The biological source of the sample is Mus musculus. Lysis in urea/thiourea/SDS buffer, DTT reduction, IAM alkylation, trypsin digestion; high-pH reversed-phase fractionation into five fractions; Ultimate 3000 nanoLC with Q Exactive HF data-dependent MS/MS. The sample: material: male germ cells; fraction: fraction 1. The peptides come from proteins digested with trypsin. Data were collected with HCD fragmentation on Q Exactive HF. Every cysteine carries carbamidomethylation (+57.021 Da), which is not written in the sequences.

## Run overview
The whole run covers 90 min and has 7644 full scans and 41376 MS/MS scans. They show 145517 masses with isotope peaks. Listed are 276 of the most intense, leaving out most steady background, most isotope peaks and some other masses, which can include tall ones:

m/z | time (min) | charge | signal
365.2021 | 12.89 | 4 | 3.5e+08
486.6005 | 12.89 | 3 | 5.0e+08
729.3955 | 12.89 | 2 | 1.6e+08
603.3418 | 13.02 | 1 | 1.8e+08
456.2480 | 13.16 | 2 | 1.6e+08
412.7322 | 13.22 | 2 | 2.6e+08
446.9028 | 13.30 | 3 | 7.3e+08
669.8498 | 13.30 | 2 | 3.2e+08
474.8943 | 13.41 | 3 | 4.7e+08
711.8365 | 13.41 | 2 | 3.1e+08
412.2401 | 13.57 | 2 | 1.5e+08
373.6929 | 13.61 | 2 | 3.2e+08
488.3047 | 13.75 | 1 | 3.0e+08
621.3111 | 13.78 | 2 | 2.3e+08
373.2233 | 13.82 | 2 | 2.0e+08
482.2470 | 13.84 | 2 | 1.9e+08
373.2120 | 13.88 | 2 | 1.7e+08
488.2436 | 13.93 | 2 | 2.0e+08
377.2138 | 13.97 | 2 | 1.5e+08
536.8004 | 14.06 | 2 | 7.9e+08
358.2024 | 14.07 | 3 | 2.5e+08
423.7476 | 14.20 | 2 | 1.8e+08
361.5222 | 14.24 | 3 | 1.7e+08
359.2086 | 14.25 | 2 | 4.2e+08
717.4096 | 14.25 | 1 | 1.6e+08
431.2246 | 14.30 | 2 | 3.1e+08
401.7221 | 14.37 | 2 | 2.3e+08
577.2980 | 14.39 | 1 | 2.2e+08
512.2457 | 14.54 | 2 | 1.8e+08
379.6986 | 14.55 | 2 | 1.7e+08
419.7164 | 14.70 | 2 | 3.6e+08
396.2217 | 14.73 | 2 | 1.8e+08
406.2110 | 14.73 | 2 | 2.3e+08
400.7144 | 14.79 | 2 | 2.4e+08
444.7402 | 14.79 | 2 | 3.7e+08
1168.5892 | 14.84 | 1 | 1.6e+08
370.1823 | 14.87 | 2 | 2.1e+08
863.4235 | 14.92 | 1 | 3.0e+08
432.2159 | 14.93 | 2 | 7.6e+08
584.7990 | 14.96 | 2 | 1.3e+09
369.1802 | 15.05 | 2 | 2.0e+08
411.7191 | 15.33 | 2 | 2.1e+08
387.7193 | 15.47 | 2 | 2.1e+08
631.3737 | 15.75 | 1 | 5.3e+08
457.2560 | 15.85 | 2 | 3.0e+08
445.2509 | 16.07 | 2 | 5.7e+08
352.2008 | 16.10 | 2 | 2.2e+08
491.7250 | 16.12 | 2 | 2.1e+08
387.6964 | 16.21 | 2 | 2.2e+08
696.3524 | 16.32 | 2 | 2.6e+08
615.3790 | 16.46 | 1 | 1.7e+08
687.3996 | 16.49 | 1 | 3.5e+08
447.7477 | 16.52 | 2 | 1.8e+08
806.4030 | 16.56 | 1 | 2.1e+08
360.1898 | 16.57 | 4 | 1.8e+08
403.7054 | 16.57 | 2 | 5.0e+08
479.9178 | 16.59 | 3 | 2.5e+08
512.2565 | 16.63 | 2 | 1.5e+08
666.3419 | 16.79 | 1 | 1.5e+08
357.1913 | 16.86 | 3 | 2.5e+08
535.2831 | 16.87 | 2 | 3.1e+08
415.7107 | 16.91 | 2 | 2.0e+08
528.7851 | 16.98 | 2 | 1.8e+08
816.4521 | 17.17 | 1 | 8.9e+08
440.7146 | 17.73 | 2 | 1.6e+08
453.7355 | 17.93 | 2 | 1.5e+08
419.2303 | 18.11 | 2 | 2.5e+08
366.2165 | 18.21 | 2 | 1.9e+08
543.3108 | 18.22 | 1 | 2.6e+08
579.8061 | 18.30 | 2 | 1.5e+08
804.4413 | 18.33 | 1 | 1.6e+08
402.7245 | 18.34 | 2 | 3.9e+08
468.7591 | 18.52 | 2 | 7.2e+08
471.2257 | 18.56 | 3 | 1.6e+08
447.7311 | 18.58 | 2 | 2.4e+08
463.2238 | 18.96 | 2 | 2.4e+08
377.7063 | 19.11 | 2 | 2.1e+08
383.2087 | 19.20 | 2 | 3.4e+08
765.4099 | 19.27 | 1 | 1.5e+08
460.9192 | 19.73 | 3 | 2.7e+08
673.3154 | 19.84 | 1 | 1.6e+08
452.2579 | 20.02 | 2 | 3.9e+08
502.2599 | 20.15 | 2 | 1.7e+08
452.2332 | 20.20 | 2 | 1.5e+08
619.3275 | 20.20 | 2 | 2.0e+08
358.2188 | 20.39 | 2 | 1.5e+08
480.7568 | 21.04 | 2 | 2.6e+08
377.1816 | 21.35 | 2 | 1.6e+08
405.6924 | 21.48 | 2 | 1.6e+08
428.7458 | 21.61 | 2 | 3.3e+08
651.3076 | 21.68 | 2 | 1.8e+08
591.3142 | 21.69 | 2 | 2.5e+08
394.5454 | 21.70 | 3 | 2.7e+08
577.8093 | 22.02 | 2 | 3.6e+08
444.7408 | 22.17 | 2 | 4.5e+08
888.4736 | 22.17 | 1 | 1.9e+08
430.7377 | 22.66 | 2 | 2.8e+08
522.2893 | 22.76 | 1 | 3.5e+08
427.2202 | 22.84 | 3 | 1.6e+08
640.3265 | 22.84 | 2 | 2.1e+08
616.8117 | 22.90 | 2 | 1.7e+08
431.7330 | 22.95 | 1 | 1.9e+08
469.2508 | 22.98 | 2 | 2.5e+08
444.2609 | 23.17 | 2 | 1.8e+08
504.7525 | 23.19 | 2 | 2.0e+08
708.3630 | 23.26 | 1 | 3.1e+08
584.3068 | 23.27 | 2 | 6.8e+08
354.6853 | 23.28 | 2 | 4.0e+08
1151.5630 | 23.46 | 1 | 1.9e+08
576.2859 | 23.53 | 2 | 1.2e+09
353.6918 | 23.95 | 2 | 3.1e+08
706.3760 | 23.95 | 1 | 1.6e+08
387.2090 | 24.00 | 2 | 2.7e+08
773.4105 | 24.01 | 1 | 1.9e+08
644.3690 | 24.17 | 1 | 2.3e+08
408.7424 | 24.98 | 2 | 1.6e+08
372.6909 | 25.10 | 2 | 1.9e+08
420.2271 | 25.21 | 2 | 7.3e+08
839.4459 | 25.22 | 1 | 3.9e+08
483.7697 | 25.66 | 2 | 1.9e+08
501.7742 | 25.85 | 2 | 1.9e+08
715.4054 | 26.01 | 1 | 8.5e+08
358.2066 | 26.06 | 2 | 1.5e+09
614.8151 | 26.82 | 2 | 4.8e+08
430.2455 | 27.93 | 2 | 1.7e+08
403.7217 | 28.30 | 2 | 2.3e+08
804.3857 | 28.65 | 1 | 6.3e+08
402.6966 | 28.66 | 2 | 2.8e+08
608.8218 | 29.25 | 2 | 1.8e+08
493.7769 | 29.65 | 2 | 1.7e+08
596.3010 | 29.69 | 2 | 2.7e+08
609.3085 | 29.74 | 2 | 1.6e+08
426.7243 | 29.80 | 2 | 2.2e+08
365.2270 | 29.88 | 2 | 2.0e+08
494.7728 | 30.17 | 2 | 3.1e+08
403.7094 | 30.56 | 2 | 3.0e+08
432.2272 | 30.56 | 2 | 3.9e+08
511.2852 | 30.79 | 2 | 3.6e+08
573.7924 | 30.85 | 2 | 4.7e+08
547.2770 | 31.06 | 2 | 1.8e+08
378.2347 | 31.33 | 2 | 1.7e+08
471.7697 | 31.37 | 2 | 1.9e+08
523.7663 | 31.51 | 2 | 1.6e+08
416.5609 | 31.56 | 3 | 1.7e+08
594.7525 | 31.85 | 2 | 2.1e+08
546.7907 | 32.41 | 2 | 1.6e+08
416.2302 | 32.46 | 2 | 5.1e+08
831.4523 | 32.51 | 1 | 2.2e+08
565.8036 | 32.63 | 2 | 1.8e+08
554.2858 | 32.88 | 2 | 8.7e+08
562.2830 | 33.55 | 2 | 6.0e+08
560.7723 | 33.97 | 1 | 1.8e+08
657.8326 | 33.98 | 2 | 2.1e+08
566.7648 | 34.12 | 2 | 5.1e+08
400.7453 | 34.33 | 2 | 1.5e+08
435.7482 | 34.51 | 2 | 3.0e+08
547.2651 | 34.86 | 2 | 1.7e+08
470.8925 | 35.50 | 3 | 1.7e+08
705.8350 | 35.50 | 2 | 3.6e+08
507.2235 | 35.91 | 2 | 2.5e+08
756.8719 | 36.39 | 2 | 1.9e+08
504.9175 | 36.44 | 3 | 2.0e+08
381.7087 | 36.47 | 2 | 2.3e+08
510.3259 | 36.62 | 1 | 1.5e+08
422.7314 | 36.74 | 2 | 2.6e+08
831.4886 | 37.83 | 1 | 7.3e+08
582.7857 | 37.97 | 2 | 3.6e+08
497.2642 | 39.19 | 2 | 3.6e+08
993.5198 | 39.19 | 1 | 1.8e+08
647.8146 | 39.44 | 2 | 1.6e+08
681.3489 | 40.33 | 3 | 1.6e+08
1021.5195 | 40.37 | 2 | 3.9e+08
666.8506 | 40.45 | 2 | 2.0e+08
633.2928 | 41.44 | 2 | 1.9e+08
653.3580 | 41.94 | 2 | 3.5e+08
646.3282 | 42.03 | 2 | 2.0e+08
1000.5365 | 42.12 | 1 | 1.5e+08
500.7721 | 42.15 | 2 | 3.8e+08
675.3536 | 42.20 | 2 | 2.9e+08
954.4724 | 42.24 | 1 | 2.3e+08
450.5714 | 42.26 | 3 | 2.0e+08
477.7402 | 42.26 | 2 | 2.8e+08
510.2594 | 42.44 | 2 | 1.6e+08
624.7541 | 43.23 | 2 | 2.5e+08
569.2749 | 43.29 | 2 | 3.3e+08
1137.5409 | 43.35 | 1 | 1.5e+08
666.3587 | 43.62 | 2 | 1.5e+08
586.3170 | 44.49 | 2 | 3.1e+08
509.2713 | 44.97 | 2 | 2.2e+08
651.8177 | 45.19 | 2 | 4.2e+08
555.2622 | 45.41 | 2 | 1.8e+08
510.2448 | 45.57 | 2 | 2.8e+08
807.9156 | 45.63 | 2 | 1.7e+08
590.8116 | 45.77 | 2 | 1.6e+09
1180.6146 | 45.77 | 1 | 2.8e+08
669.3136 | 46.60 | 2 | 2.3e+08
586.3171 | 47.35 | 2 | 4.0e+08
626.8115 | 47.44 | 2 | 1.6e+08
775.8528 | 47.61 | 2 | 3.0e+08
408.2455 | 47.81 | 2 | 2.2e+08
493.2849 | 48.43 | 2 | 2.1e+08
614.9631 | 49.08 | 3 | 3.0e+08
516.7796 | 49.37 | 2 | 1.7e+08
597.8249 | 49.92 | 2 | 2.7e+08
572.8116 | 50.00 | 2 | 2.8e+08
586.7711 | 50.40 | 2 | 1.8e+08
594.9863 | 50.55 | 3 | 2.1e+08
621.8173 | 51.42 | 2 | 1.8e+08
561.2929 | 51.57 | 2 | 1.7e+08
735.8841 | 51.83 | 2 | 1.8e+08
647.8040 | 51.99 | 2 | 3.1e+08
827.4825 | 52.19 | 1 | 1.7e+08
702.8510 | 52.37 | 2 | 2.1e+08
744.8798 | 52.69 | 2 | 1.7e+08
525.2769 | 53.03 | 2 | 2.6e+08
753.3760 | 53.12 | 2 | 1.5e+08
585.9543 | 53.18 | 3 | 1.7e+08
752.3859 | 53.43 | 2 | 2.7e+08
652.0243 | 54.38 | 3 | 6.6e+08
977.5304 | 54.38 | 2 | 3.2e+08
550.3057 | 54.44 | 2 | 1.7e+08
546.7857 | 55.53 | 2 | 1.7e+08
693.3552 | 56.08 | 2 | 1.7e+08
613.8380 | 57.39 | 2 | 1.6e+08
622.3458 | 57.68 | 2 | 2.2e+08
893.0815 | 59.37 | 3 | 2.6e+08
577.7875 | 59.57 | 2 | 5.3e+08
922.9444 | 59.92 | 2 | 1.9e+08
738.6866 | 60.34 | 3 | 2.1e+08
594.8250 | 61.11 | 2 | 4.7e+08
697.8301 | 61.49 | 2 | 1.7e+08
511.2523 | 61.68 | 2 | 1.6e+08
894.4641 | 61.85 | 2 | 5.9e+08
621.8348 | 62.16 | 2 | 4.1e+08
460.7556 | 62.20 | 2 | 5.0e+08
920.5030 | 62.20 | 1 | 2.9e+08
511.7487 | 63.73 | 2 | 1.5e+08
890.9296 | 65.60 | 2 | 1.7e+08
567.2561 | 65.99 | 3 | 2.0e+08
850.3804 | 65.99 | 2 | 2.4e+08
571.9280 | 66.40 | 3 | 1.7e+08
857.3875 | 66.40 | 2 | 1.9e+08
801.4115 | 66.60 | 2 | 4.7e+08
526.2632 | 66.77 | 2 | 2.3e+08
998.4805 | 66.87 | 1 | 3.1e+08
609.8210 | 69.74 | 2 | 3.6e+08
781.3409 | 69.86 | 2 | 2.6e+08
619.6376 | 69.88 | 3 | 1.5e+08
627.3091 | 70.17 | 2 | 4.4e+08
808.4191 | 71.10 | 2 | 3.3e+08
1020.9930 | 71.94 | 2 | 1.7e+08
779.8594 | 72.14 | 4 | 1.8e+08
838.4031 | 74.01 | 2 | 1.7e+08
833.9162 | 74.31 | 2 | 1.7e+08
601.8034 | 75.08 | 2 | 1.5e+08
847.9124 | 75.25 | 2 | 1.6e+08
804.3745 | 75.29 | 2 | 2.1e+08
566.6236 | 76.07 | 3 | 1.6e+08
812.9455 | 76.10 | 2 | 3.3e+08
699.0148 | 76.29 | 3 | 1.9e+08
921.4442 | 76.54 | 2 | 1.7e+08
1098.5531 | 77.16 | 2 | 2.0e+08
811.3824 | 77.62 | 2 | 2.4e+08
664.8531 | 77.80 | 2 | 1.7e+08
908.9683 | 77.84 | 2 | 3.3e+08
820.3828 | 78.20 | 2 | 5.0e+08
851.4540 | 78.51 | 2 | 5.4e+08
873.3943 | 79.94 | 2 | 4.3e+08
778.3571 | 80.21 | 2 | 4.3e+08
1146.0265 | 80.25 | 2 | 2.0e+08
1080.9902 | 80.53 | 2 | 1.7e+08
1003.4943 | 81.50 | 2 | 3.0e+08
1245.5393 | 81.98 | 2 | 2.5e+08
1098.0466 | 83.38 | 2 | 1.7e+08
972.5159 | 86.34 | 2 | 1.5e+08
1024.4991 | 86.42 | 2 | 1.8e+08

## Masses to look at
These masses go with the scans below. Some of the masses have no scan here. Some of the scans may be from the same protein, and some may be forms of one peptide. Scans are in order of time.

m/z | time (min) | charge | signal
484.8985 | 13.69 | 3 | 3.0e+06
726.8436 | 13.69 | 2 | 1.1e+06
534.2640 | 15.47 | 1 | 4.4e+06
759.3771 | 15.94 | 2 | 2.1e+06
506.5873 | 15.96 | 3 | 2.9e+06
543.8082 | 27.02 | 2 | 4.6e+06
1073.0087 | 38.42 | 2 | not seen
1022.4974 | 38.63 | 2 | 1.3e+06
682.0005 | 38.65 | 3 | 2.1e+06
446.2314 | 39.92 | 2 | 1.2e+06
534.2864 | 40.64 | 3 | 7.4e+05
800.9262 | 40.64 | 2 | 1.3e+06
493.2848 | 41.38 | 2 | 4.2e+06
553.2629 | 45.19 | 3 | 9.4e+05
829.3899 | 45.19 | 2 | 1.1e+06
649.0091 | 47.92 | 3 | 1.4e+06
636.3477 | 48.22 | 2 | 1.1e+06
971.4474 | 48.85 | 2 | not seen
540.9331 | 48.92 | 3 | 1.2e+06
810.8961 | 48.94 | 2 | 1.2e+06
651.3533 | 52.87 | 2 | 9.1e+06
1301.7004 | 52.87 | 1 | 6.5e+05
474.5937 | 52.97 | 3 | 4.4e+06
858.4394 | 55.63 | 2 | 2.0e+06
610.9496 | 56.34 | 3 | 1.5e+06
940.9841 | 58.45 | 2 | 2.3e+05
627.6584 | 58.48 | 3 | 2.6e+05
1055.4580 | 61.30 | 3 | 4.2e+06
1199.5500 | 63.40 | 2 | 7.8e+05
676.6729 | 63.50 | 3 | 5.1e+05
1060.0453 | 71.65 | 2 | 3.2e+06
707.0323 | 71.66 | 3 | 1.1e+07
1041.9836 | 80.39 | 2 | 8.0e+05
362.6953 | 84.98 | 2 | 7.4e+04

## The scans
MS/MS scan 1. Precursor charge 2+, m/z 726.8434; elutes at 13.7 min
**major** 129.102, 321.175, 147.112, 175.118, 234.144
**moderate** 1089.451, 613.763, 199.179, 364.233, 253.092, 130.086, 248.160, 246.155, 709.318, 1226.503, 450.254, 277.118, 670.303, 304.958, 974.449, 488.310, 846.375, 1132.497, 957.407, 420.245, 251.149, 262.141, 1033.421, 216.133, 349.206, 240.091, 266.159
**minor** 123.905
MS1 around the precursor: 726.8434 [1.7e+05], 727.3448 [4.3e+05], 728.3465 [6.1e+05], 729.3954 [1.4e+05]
Top hit: ILHDQHCEVSSK
Estimated probability: 99%
Alternatives: none close
Protein: Centromere protein F (Cenpf, E9Q3P4)
Peak annotations:
129.102: y1-H2O
130.086: y1-NH3
147.112: y1
199.179: a2
216.133: y2-H2O
234.144: y2
251.149: int LH
253.092: int HD
321.175: y3
364.233: b3
420.245: y4
613.763: y10++
670.303: y11++
709.318: y6
846.375: y7
957.407: y8-NH3
1089.451: y9
1226.503: y10

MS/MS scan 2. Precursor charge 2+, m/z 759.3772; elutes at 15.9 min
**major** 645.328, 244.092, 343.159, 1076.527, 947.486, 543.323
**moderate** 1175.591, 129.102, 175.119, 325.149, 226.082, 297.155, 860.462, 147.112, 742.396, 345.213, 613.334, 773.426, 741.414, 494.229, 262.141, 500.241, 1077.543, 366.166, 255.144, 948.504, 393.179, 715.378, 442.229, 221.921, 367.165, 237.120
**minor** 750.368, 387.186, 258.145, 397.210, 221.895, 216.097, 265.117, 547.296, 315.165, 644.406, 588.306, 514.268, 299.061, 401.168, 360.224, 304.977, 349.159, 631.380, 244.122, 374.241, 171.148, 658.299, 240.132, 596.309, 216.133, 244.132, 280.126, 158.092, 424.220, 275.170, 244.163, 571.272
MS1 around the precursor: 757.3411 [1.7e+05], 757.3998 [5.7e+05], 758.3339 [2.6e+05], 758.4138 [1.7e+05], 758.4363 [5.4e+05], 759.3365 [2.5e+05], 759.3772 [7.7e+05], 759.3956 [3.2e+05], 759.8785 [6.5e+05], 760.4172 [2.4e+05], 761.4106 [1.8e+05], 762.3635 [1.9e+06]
Top hit: ENVVESSKPTAGGSR
Estimated probability: 99%
Alternatives: none close
Protein: Centromere protein F (Cenpf, E9Q3P4)
Peak annotations:
158.092: y1-NH3
175.119: y1
216.097: a2
216.133: int SK
226.082: b2-H2O
244.092: b2
315.165: a3
325.149: b3-H2O
343.159: b3
424.220: b4-H2O
442.229: b4
571.272: b5
588.306: y12++
645.328: y7
658.299: b6
750.368: precursor-H2O++
773.426: y8
860.462: y9
947.486: y10
1076.527: y11
1175.591: y12

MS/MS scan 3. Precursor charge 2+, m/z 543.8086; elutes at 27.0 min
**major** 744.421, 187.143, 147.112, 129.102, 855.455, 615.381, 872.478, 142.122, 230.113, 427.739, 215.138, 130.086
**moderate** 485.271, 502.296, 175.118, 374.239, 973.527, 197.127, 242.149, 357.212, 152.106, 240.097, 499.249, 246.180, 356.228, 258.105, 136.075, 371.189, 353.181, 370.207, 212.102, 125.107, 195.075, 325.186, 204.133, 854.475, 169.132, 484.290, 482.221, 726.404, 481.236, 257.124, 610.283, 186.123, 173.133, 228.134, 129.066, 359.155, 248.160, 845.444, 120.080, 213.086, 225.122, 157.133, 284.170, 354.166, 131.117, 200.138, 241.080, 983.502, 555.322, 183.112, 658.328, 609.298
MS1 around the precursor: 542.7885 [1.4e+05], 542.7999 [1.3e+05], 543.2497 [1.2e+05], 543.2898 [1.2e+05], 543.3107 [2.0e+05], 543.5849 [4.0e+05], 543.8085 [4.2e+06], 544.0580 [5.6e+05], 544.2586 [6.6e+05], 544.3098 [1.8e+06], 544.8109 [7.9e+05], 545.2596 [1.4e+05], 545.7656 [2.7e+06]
Top hit: LTQELQQVK
Estimated probability: 99%
Alternatives: none close
Protein: Centromere protein F (Cenpf, E9Q3P4)
Peak annotations:
129.102: y1-H2O
130.086: y1-NH3
147.112: y1
187.143: a2
197.127: b2-H2O
200.138: int QV-CO
212.102: int TQ-H2O
215.138: b2
228.134: int QV
230.113: int TQ
240.097: int QE-H2O
242.149: int LQ
246.180: y2
257.124: int QQ
258.105: int QE
325.186: b3-H2O
353.181: int QEL-H2O
356.228: y3-H2O
357.212: y3-NH3
359.155: int TQE
370.207: int LQQ
371.189: int QEL
374.239: y3
427.739: y7-H2O++
485.271: y4-NH3
499.249: int QELQ
502.296: y4
615.381: y5
744.421: y6
854.475: y7-H2O
855.455: y7-NH3
872.478: y7
973.527: y8

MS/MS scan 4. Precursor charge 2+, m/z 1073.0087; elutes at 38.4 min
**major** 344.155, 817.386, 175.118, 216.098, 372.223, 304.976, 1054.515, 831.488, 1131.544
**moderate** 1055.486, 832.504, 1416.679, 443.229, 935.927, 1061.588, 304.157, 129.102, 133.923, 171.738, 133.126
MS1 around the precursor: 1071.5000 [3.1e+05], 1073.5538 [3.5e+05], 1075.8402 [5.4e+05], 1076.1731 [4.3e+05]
Top hit: SQQVAQSADVSLNPCSTPQK
Estimated probability: 90%
Alternatives: none close
Protein: Centromere protein F (Cenpf, E9Q3P4)
Peak annotations:
129.102: y1-H2O
216.098: b2
344.155: b3
372.223: y3
817.386: y7
1131.544: y10
1416.679: y13

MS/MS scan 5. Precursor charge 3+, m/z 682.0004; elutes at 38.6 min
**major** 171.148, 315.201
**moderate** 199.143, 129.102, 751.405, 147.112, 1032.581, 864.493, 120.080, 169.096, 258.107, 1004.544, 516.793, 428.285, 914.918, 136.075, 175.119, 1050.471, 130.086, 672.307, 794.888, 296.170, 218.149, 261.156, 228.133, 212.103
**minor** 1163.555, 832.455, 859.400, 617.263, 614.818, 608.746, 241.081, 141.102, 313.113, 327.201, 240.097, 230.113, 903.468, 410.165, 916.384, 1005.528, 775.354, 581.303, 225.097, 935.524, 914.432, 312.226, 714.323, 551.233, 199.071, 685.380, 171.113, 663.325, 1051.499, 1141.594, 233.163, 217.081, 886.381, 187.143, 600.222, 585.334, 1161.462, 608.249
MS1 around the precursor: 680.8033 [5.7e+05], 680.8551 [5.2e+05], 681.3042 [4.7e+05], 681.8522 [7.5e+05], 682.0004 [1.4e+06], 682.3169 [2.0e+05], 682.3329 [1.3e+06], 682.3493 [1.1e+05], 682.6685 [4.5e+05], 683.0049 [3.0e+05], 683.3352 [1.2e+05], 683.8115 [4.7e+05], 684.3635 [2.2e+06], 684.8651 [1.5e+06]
Top hit: VVQESSADSHTAFQELPAK
Estimated probability: 99%
Alternatives: none close
Protein: Centromere protein F (Cenpf, E9Q3P4)
Peak annotations:
120.080: imm(F)
129.102: y1-H2O
130.086: y1-NH3
141.102: int PA-CO
147.112: y1
169.096: int PA
171.148: a2
199.071: int ES-H2O
199.143: b2
217.081: int ES
218.149: y2
225.097: int SH
228.133: int VQ
230.113: int QE-CO
240.097: int QE-H2O
258.107: int QE
315.201: y3
327.201: b3
428.285: y4
614.818: y11++
663.325: y12-H2O++
685.380: y6
794.888: y15++
832.455: y7
859.400: y16++
886.381: b9-NH3
914.432: y17-H2O++
914.918: y17-NH3++
1004.544: y9
1141.594: y10

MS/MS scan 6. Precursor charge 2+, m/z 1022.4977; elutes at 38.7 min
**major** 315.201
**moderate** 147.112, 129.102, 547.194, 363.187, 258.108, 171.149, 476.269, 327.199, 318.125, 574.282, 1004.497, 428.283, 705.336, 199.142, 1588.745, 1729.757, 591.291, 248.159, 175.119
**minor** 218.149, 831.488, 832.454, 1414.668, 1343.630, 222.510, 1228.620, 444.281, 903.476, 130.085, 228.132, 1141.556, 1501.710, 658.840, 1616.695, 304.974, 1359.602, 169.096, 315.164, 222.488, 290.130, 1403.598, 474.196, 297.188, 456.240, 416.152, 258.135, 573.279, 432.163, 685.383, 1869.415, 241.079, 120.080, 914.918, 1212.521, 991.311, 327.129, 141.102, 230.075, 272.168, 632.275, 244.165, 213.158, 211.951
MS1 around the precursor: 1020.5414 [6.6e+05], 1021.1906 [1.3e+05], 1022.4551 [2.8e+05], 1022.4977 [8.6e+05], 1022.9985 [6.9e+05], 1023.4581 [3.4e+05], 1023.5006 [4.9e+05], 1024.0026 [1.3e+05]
The same neutral mass as scan 5, at another charge and at about the same time. Recurring here: that scan's b2, b3, y1, y2, y3, y4, y6 and y7.
Top hit: VVQESSADSHTAFQELPAK
Estimated probability: 99%
Alternatives: none close
Protein: Centromere protein F (Cenpf, E9Q3P4)
Peak annotations:
120.080: imm(F)
129.102: y1-H2O
130.085: y1-NH3
141.102: int PA-CO
147.112: y1
169.096: int PA
171.149: a2
199.142: b2
218.149: y2
228.132: int VQ
258.108: int QE
297.188: y3-H2O
315.201: y3
327.199: b3
428.283: y4
456.240: b4
685.383: y6
832.454: y7
903.476: y8
914.918: y17-NH3++
1212.521: b12
1228.620: y11
1343.630: y12
1359.602: b13
1414.668: y13
1501.710: y14
1588.745: y15
1616.695: b15
1729.757: b16

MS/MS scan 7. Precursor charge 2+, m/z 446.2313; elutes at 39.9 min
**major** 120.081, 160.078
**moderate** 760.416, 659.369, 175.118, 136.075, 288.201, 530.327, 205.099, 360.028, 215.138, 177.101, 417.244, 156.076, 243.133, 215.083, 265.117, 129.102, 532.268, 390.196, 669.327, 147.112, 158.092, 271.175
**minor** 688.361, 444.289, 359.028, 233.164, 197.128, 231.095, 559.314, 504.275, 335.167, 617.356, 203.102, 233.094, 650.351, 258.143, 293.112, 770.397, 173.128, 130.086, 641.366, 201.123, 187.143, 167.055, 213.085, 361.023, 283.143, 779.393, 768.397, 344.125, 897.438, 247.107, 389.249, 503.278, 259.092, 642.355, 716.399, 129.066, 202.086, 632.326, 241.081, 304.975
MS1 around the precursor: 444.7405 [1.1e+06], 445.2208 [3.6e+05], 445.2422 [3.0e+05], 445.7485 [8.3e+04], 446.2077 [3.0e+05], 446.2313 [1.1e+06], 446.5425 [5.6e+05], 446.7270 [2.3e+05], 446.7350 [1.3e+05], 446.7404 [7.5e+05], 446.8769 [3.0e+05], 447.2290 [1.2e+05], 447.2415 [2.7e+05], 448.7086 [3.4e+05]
Top hit: MTELELR
Estimated probability: 99%
Alternatives: none close
Protein: Centromere protein F (Cenpf, E9Q3P4)
Peak annotations:
158.092: y1-NH3
175.118: y1
205.099: a2
215.083: b2-H2O
233.094: b2
271.175: y2-NH3
288.201: y2
344.125: b3-H2O
417.244: y3
530.327: y4
659.369: y5
760.416: y6
Likely also present: FYEEVHDLER/3 at m/z 446.21, with y4 532.268, y5 669.327, y6 768.397, y7 897.438

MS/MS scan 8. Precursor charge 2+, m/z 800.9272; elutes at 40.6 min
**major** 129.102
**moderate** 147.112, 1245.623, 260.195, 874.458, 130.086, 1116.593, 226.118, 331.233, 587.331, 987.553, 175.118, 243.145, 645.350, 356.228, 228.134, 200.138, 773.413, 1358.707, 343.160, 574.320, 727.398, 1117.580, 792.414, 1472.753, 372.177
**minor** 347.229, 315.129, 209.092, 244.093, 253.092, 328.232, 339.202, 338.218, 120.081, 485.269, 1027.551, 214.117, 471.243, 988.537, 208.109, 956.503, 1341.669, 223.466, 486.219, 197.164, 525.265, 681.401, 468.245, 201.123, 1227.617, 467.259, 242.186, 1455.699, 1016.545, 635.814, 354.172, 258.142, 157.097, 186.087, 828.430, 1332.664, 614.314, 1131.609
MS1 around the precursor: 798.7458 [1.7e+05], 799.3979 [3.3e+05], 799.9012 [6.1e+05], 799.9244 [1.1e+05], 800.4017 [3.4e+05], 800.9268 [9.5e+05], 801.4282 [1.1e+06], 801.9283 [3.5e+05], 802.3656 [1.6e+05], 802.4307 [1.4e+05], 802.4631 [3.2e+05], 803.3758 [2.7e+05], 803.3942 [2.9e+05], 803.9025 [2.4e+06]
Top hit: KNIEELTQANEALK
Estimated probability: 99%
Alternatives: none close
Protein: Centromere protein F (Cenpf, E9Q3P4)
Peak annotations:
129.102: y1-H2O
130.086: y1-NH3
147.112: y1
186.087: int AN
200.138: int NI-CO
226.118: b2-NH3
228.134: int NI
242.186: y2-H2O
243.145: b2
244.093: int NE
260.195: y2
315.129: int ANE
328.232: a3
331.233: y3
338.218: b3-H2O
339.202: b3-NH3
356.228: b3
372.177: int IEE
467.259: b4-H2O
468.245: b4-NH3
485.269: b4
486.219: int NIEE
574.320: y5
614.314: b5
635.814: b11++
645.350: y6
727.398: b6
773.413: y7
792.414: precursor-NH3++
828.430: b7
874.458: y8
956.503: b8
987.553: y9
1027.551: b9
1116.593: y10
1227.617: y11-H2O
1245.623: y11
1341.669: b12
1358.707: y12
1472.753: y13

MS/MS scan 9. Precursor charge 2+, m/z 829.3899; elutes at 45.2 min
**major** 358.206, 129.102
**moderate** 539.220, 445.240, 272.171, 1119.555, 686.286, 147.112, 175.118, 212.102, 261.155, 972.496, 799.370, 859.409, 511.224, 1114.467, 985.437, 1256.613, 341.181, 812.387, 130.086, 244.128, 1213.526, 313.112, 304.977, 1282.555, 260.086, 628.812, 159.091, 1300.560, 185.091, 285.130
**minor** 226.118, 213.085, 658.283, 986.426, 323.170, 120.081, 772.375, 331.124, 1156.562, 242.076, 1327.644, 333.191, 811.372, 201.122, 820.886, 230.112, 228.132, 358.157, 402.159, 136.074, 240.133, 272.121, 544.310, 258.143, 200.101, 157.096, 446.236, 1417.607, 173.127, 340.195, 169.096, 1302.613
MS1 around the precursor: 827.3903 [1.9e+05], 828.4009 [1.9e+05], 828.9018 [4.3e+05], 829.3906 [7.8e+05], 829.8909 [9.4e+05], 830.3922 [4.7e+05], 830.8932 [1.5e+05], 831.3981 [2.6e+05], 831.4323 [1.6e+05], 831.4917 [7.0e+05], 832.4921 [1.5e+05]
Top hit: DGSAAHFLGEEVSPNK
Estimated probability: 99%
Alternatives: none close
Protein: Centromere protein F (Cenpf, E9Q3P4)
Peak annotations:
120.081: imm(F)
129.102: y1-H2O
130.086: y1-NH3
147.112: y1
157.096: int SP-CO
185.091: int SP
212.102: int PN
230.112: int SAA
242.076: b3-H2O
244.128: y2-NH3
260.086: b3
261.155: y2
313.112: b4-H2O
331.124: b4
340.195: y3-H2O
341.181: y3-NH3
358.157: int EEV
358.206: y3
402.159: b5
445.240: y4
511.224: a6
539.220: b6
544.310: y5
628.812: y11++
686.286: b7
799.370: b8
820.886: precursor-NH3++
859.409: y8
972.496: y9
985.437: b10
1114.467: b11
1119.555: y10
1213.526: b12
1256.613: y11
1282.555: b13-H2O
1300.560: b13
1327.644: y12

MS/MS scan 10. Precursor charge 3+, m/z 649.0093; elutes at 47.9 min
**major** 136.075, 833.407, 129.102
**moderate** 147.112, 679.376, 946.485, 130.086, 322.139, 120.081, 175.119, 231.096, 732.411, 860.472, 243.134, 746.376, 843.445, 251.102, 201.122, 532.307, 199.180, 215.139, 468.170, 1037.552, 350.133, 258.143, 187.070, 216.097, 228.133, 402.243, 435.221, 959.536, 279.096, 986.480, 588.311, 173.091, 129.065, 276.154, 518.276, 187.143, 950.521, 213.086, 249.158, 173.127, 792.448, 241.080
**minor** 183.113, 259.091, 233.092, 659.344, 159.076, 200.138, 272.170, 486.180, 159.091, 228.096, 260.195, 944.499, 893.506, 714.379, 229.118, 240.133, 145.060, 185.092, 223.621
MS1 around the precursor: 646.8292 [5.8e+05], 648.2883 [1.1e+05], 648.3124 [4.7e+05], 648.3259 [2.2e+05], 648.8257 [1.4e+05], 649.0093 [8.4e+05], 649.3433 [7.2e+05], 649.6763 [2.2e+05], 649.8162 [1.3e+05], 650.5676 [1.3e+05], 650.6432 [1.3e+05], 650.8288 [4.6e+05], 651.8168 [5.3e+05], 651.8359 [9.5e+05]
Top hit: TKEQNLGSQVQTLELEK
Estimated probability: 90%
Alternatives: none close
Protein: Centromere protein F (Cenpf, E9Q3P4)
Peak annotations:
129.102: y1-H2O
130.086: y1-NH3
147.112: y1
258.143: y2-H2O
276.154: y2
518.276: y4
714.379: b6
732.411: y6
843.445: y7-NH3
860.472: y7
959.536: y8
986.480: b9

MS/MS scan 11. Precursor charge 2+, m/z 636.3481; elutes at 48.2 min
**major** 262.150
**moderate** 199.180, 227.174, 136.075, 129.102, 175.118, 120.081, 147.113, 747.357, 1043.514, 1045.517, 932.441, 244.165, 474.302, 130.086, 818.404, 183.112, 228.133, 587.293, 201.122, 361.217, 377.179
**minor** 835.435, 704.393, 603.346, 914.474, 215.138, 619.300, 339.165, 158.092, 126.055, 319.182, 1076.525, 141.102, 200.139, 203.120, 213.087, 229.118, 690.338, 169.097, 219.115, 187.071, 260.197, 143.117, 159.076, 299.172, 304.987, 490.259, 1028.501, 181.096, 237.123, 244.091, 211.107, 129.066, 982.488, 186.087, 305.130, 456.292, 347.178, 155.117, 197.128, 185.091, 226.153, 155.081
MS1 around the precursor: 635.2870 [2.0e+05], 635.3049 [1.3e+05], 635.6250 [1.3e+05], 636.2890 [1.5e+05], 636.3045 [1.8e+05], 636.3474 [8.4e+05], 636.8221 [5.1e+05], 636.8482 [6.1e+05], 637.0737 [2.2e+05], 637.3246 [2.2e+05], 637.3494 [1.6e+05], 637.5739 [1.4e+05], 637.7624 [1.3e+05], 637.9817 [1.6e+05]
Top hit: ILLNAGAEIN[Deamidated]SR
Estimated probability: 99%
Alternatives: none close
Protein: Ankyrin repeat domain-containing protein 17 (Ankrd17, Q99NH0)
Peak annotations:
129.066: int AG
158.092: y1-NH3
175.118: y1
186.087: int NA
199.180: a2
200.139: int LN-CO
201.122: int IN[Deamidated]-CO
227.174: b2
228.133: int LN
229.118: int IN[Deamidated]
262.150: y2
299.172: int LNA
377.179: y3
490.259: y4
619.300: y5
690.338: y6
747.357: y7
818.404: y8
932.441: y9
1028.501: y10-NH3
1045.517: y10

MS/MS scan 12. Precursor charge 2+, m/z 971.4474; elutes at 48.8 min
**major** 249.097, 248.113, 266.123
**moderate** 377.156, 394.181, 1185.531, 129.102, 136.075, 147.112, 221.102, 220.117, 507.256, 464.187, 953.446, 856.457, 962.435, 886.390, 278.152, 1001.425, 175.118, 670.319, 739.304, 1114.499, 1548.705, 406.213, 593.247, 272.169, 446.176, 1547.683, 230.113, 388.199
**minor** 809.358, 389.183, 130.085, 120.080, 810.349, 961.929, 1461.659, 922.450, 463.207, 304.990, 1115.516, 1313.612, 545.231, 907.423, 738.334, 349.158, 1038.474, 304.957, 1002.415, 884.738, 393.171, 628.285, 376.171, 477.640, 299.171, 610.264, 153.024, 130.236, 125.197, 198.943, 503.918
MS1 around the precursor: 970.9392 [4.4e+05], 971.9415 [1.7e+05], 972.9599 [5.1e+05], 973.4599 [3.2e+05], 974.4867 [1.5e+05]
Top hit: QHQSFQALDSEYTQMK with an M+1 precursor
Estimated probability: 90%
Alternatives: none close
Protein: Centromere protein F (Cenpf, E9Q3P4)
Peak annotations:
120.080: imm(F)
129.102: y1-H2O
130.085: y1-NH3
136.075: imm(Y)
147.112: y1
230.113: int TQ
248.113: b2-H2O
249.097: b2-NH3
266.123: b2
278.152: y2
376.171: b3-H2O
377.156: b3-NH3
388.199: y3-H2O
389.183: y3-NH3
394.181: b3
406.213: y3
463.207: b4-H2O
464.187: b4-NH3
507.256: y4
610.264: b5-H2O
628.285: b5
670.319: y5
738.334: b6-H2O
739.304: b6-NH3
809.358: b7-H2O
810.349: b7-NH3
886.390: y7
922.450: b8-H2O
961.929: precursor-H2O++
962.435: precursor-NH3++
1001.425: y8
1038.474: b9-NH3
1114.499: y9
1185.531: y10
1313.612: y11
1547.683: y13

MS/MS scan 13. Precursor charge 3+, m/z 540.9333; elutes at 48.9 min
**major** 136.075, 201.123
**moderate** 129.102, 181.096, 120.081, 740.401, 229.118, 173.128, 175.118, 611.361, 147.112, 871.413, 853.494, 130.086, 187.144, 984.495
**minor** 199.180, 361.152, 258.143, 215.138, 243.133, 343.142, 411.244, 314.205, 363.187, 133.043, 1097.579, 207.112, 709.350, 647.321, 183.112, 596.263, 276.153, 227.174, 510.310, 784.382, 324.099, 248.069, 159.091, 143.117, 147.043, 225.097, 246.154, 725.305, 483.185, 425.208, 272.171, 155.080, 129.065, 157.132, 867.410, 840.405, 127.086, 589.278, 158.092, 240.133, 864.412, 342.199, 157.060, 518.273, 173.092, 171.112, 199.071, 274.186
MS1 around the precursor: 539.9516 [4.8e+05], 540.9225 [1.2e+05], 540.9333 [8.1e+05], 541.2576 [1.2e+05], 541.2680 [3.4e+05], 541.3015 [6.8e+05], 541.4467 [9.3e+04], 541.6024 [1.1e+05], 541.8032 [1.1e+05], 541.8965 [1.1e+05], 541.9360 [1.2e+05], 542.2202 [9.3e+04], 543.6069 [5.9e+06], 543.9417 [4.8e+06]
Top hit: YCSLLISHEELEK
Estimated probability: 99%
Alternatives: none close
Protein: Centromere protein F (Cenpf, E9Q3P4)
Peak annotations:
129.102: y1-H2O
130.086: y1-NH3
133.043: imm(C(cam))
136.075: imm(Y)
147.112: y1
258.143: y2-H2O
276.153: y2
314.205: int SLL
324.099: b2
343.142: int CSL-H2O
361.152: int CSL
483.185: int SHEE
518.273: y4
647.321: y5
784.382: y6
871.413: y7
984.495: y8
1097.579: y9

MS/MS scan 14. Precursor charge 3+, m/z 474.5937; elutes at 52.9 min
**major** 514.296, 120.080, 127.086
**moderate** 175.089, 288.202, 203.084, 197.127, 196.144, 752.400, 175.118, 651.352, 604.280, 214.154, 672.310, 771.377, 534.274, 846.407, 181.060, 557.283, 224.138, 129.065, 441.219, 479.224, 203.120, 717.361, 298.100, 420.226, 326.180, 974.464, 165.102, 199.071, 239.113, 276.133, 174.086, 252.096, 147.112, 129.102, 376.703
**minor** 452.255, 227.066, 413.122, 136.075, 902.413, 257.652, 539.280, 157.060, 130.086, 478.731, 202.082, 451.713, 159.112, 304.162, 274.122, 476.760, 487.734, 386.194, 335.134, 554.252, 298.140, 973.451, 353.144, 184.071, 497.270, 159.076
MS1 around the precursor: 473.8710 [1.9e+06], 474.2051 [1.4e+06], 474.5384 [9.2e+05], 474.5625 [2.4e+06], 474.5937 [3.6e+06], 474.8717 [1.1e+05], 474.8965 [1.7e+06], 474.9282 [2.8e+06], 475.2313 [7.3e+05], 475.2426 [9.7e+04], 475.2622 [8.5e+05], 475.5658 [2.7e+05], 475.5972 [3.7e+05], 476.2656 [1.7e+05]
Top hit: QLLN[Deamidated]SITHPEIR
Estimated probability: 99%
Alternatives: none close
Protein: Dephospho-CoA kinase domain-containing protein (Dcakd, Q8BHC4)
Peak annotations:
175.118: y1
214.154: a2
224.138: b2-H2O
257.652: y4++
288.202: y2
326.180: y5++
376.703: y6++
476.760: y8++
497.270: y4-NH3
514.296: y4
534.274: y9++
539.280: b5-H2O
557.283: b5
651.352: y5
752.400: y6

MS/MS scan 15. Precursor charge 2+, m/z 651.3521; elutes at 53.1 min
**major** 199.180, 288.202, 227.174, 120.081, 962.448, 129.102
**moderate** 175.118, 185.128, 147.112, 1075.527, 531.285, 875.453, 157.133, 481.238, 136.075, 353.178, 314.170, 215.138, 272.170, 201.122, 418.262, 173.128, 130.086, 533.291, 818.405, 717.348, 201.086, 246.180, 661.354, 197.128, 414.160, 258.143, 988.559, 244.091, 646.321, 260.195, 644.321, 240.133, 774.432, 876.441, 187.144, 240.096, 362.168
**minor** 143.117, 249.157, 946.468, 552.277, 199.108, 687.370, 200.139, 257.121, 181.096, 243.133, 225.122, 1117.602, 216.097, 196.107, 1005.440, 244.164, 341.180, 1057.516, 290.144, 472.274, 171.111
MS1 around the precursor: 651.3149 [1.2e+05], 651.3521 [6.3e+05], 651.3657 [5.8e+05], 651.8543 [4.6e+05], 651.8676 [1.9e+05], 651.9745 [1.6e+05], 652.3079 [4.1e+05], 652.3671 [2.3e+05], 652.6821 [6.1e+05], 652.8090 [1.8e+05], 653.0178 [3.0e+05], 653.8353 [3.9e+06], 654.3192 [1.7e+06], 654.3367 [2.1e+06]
Top hit: LLLSGTADGADLR
Estimated probability: 99%
Alternatives: none close
Protein: Ankyrin repeat domain-containing protein 17 (Ankrd17, Q99NH0)
Peak annotations:
175.118: y1
199.180: a2
227.174: b2
240.133: int LSG-H2O
244.091: int ADG
258.143: int LSG
288.202: y2
531.285: y5
646.321: y6
717.348: y7
818.405: y8
962.448: y10
1057.516: y11-H2O
1075.527: y11

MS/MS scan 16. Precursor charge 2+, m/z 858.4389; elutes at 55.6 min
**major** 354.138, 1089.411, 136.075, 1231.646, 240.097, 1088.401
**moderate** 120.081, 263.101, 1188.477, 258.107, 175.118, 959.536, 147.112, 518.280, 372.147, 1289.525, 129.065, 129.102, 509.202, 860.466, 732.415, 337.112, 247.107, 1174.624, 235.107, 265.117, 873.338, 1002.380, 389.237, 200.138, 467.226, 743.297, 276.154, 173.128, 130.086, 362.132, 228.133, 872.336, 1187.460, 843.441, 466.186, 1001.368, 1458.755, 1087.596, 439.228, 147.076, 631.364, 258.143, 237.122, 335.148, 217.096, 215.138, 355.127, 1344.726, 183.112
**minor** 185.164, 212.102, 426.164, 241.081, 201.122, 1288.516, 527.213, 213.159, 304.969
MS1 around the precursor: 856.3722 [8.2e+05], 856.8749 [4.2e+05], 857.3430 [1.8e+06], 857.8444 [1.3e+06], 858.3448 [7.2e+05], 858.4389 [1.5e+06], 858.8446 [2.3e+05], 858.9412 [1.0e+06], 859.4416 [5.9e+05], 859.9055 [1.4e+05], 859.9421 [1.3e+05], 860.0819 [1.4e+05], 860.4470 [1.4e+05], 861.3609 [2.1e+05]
Relative to scan 10, this peptide measures about 229.14 Da lighter. Recurring here: that scan's y1, y2, y4, y6, y7 and y8.
Top hit: EQNLGSQVQTLELEK
Estimated probability: 99%
Alternatives: none close
Protein: Centromere protein F (Cenpf, E9Q3P4)
Peak annotations:
129.102: y1-H2O
130.086: y1-NH3
147.112: y1
240.097: b2-H2O
241.081: b2-NH3
258.107: b2
258.143: y2-H2O
276.154: y2
354.138: b3-H2O
355.127: b3-NH3
372.147: b3
389.237: y3
467.226: b4-H2O
518.280: y4
631.364: y5
732.415: y6
843.441: y7-NH3
860.466: y7
959.536: y8
1087.596: y9
1174.624: y10
1231.646: y11
1344.726: y12
1458.755: y13
Likely also present: FDYTVSEENYMCR/2 at m/z 857.34, with y1 175.118, b2 263.101, y2 335.148, b3 426.164, y3 466.186, b4 527.213, y5 743.297, y6 872.336, y8 1088.401, y10 1288.516

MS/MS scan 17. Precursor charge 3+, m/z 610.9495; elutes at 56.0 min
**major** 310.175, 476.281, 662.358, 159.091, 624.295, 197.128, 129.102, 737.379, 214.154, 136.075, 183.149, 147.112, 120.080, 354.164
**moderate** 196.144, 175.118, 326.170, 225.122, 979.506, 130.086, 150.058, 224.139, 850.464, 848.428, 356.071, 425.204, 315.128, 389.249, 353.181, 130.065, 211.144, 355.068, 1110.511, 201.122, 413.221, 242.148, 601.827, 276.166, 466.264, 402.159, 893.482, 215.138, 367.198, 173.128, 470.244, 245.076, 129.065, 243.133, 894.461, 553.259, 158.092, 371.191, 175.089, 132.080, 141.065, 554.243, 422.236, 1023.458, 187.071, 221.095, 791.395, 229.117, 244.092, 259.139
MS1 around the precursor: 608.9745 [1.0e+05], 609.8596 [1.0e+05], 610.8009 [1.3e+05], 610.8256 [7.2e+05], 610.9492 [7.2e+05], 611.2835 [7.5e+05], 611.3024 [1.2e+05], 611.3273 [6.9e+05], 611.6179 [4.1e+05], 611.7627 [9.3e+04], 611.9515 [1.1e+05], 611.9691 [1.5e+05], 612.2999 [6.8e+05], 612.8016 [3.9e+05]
Top hit: MAN[Deamidated]HVLDNSGEWSLTR
Estimated probability: 50%
Alternatives: MANHVLDN[Deamidated]SGEWSLTR, 40%
The doubt is over which residue is modified.
Protein: Dephospho-CoA kinase domain-containing protein (Dcakd, Q8BHC4)
Peak annotations (first sequence):
158.092: y1-NH3
159.091: imm(W)
175.089: a2
175.118: y1
259.139: y2-NH3
276.166: y2
389.249: y3
476.281: y4
554.243: b5
662.358: y5
791.395: y6
848.428: y7

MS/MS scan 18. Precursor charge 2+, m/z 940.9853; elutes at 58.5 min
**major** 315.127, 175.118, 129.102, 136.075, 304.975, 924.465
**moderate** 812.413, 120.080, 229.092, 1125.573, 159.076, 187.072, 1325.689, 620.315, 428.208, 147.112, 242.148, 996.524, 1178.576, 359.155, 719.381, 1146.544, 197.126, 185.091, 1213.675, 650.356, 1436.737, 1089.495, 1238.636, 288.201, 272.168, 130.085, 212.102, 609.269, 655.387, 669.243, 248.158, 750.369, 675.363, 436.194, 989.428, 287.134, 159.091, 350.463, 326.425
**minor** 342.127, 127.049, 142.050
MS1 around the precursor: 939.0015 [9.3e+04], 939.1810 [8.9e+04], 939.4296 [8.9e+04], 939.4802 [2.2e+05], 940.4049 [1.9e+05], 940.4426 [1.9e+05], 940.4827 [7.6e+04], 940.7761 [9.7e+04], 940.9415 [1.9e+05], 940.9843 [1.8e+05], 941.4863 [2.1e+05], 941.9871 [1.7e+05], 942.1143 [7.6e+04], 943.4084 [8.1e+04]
Top hit: N[Deamidated]AQLQSLELAHADQLTK
Estimated probability: 95%
Alternatives: none close
Protein: Ankyrin repeat domain-containing protein 17 (Ankrd17, Q99NH0)
Peak annotations:
129.102: y1-H2O
130.085: y1-NH3
147.112: y1
159.076: a2
187.072: b2
248.158: y2
287.134: a3
315.127: b3
428.208: b4
675.363: y6
812.413: y7
996.524: y9
1125.573: y10
1238.636: y11
1325.689: y12
1436.737: y13-NH3

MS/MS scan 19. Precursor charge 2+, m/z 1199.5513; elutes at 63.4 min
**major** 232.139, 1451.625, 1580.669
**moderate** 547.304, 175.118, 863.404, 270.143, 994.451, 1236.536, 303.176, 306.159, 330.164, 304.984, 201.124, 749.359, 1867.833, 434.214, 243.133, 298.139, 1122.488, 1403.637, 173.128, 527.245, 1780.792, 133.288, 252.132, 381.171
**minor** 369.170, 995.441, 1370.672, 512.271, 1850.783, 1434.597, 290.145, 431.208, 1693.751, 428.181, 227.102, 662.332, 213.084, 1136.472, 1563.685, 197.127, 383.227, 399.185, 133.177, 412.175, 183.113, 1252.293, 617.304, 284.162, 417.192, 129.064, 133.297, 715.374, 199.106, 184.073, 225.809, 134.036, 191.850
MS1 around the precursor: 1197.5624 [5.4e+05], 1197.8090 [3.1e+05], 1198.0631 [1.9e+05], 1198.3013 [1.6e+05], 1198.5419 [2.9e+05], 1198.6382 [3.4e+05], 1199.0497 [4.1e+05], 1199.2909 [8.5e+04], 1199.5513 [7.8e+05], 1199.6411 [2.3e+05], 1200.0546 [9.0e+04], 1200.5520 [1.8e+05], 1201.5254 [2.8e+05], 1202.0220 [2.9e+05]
Top hit: VTSLESSLESQNQMNSDLQMR with an M+1 precursor
Estimated probability: 99%
Alternatives: none close
Protein: Centromere protein F (Cenpf, E9Q3P4)
Peak annotations:
173.128: a2
175.118: y1
183.113: b2-H2O
201.124: b2
243.133: int LE
270.143: b3-H2O
306.159: y2
330.164: int SLE
383.227: b4-H2O
417.192: y3-NH3
434.214: y3
512.271: b5-H2O
547.304: y4
617.304: b6
662.332: y5
749.359: y6
863.404: y7
994.451: y8
1122.488: y9
1236.536: y10
1403.637: b13
1434.597: y12-NH3
1451.625: y12
1580.669: y13
1693.751: y14
1780.792: y15
1850.783: b17
1867.833: y16

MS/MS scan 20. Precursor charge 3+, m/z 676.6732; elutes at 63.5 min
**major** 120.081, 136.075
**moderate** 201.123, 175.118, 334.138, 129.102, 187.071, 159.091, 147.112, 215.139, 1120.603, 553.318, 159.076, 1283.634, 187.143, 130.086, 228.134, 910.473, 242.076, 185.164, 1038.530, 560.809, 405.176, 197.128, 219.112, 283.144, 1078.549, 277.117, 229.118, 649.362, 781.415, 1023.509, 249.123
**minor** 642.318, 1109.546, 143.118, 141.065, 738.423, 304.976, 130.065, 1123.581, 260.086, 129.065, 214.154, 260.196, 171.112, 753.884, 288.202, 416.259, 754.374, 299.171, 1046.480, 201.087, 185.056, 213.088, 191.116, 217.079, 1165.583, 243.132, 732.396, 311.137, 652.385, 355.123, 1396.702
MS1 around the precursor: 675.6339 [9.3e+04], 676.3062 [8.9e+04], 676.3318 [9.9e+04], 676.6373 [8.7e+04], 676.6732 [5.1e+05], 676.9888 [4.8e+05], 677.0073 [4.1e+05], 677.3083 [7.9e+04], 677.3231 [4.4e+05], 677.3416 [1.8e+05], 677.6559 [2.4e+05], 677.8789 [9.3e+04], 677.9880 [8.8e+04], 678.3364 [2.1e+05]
Top hit: GEFAVQLSSAQEEVHQLR
Estimated probability: 99%
Alternatives: none close
Protein: Centromere protein F (Cenpf, E9Q3P4)
Peak annotations:
120.081: imm(F)
159.076: a2
175.118: y1
187.071: b2
288.202: y2
299.171: int AVQ
334.138: b3
405.176: b4
416.259: y3
553.318: y4
642.318: y11++
652.385: y5
753.884: y13-H2O++
754.374: y13-NH3++
910.473: y7
1038.530: y8
1283.634: y11
1396.702: y12

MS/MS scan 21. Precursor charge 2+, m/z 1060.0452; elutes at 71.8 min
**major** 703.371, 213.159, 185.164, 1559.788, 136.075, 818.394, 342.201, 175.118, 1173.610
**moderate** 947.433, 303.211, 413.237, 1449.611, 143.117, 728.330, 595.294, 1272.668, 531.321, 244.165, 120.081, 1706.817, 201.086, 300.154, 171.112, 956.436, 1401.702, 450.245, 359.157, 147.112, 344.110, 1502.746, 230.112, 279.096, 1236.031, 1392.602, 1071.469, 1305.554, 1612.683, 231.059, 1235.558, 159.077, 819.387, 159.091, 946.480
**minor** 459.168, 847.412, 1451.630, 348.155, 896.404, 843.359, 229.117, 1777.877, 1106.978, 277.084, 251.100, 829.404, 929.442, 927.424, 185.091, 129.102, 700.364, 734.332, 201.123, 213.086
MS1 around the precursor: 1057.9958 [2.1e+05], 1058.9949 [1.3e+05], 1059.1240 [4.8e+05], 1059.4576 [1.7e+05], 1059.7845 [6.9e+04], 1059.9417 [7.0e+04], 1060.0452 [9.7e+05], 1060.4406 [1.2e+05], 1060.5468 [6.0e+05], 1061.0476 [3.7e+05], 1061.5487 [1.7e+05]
Top hit: IVEAFGTEVLLEN[Deamidated]GDIDRK
Estimated probability: 99%
Alternatives: none close
Protein: Dephospho-CoA kinase domain-containing protein (Dcakd, Q8BHC4)
Peak annotations:
120.081: imm(F)
129.102: y1-H2O
147.112: y1
159.077: int GT
185.164: a2
201.086: int EA
201.123: int VE-CO
213.159: b2
229.117: int VE
300.154: int VEA
303.211: y2
342.201: b3
348.155: int EAF
413.237: b4
531.321: y4
700.364: b7-H2O
703.371: y6
818.394: y7
829.404: b8-H2O
847.412: b8
946.480: b9
947.433: y8
1173.610: y10
1272.668: y11
1401.702: y12
1502.746: y13
1559.788: y14
1777.877: y16

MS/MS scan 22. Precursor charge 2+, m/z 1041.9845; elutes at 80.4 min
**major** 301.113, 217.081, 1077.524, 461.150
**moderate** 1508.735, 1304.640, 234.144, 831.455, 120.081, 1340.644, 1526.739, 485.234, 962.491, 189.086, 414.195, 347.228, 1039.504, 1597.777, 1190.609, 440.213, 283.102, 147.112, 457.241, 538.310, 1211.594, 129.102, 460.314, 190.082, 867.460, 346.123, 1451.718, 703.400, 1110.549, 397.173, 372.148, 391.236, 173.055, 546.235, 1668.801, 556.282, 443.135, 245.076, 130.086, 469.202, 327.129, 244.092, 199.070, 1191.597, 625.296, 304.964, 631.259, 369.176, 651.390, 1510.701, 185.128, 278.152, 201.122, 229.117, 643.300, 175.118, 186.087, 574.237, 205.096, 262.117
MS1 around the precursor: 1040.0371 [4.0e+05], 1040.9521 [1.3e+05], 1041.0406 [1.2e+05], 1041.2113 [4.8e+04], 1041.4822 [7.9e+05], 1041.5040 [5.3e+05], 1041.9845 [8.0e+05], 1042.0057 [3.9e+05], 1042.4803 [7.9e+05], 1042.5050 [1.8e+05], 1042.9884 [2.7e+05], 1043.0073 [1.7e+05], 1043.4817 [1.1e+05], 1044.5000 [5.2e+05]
Top hit: SEEDLGFNLDMGANELLSK with an M+1 precursor
Estimated probability: 99%
Alternatives: none close
Protein: Centromere protein F (Cenpf, E9Q3P4)
Peak annotations:
120.081: imm(F)
129.102: y1-H2O
130.086: y1-NH3
147.112: y1
186.087: int AN
189.086: a2
199.070: b2-H2O
201.122: int LS
205.096: int GF
217.081: b2
229.117: int DL
234.144: y2
244.092: int NE
245.076: int ED
262.117: int FN
346.123: b3
347.228: y3
372.148: int GANE
443.135: b4-H2O
460.314: y4
461.150: b4
574.237: b5
631.259: b6
703.400: y6
831.455: y8
962.491: y9
1077.524: y10
1190.609: y11
1304.640: y12
1451.718: y13
1508.735: y14

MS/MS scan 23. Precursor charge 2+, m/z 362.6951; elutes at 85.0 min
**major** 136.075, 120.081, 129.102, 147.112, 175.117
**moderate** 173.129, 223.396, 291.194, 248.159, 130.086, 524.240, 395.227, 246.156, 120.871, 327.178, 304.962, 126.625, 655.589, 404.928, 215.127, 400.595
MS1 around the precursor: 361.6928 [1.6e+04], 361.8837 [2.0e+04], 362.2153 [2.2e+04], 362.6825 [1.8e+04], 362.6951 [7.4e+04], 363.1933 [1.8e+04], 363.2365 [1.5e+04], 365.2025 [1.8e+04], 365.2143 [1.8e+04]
Top hit: unknown

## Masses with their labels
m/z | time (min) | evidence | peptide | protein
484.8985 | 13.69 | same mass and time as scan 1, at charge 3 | ILHDQHCEVSSK | Cenpf
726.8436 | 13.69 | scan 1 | ILHDQHCEVSSK | Cenpf
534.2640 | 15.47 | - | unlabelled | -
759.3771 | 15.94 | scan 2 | ENVVESSKPTAGGSR | Cenpf
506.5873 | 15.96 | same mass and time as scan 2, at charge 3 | ENVVESSKPTAGGSR | Cenpf
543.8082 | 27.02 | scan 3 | LTQELQQVK | Cenpf
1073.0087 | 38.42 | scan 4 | SQQVAQSADVSLNPCSTPQK | Cenpf
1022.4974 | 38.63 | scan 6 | VVQESSADSHTAFQELPAK | Cenpf
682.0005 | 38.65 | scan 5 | VVQESSADSHTAFQELPAK | Cenpf
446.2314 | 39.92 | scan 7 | MTELELR | Cenpf
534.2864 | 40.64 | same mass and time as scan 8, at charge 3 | KNIEELTQANEALK | Cenpf
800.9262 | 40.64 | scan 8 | KNIEELTQANEALK | Cenpf
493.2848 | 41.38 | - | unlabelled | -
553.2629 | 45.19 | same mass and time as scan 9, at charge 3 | DGSAAHFLGEEVSPNK | Cenpf
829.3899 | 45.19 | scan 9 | DGSAAHFLGEEVSPNK | Cenpf
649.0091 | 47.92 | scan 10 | TKEQNLGSQVQTLELEK | Cenpf
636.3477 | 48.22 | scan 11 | ILLNAGAEIN[Deamidated]SR | Ankrd17
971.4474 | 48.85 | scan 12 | QHQSFQALDSEYTQMK with an M+1 precursor | Cenpf
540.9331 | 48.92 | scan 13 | YCSLLISHEELEK | Cenpf
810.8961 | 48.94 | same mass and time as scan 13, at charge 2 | YCSLLISHEELEK | Cenpf
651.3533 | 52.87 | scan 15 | LLLSGTADGADLR | Ankrd17
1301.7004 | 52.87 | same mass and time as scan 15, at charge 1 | LLLSGTADGADLR | Ankrd17
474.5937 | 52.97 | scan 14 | QLLN[Deamidated]SITHPEIR | Dcakd
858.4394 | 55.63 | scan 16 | EQNLGSQVQTLELEK | Cenpf
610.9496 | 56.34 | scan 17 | MAN[Deamidated]HVLDNSGEWSLTR (site uncertain) | Dcakd
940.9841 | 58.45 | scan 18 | N[Deamidated]AQLQSLELAHADQLTK | Ankrd17
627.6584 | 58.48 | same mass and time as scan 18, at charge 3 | N[Deamidated]AQLQSLELAHADQLTK | Ankrd17
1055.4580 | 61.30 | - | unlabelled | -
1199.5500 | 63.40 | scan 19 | VTSLESSLESQNQMNSDLQMR with an M+1 precursor | Cenpf
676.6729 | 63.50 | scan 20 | GEFAVQLSSAQEEVHQLR | Cenpf
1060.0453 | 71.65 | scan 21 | IVEAFGTEVLLEN[Deamidated]GDIDRK | Dcakd
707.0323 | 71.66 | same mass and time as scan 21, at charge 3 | IVEAFGTEVLLEN[Deamidated]GDIDRK | Dcakd
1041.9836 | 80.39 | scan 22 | SEEDLGFNLDMGANELLSK with an M+1 precursor | Cenpf
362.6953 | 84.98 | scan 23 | unlabelled | -

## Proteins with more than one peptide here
- Scans 1, 2, 3, 4, 5, 6, 7, 8, 9, 10, 12, 13, 16, 19, 20 and 22: 15 peptides of Centromere protein F (Cenpf, E9Q3P4). These scans cover residues 128-147, 235-250, 287-293, 396-411, 414-422, 838-858, 973-986, 1423-1434, 1862-1880, 2101-2118, 2463-2479, 2747-2759, 2913-2927 and 2933-2951 of its 2997 residues.
- Scans 11, 15 and 18: 3 peptides of Ankyrin repeat domain-containing protein 17 (Ankrd17, Q99NH0). These scans cover residues 149-161, 825-841 and 1197-1208 of its 2603 residues.
- Scans 14, 17 and 21: 3 peptides of Dephospho-CoA kinase domain-containing protein (Dcakd, Q8BHC4). These scans cover residues 49-67, 81-92 and 171-186 of its 231 residues.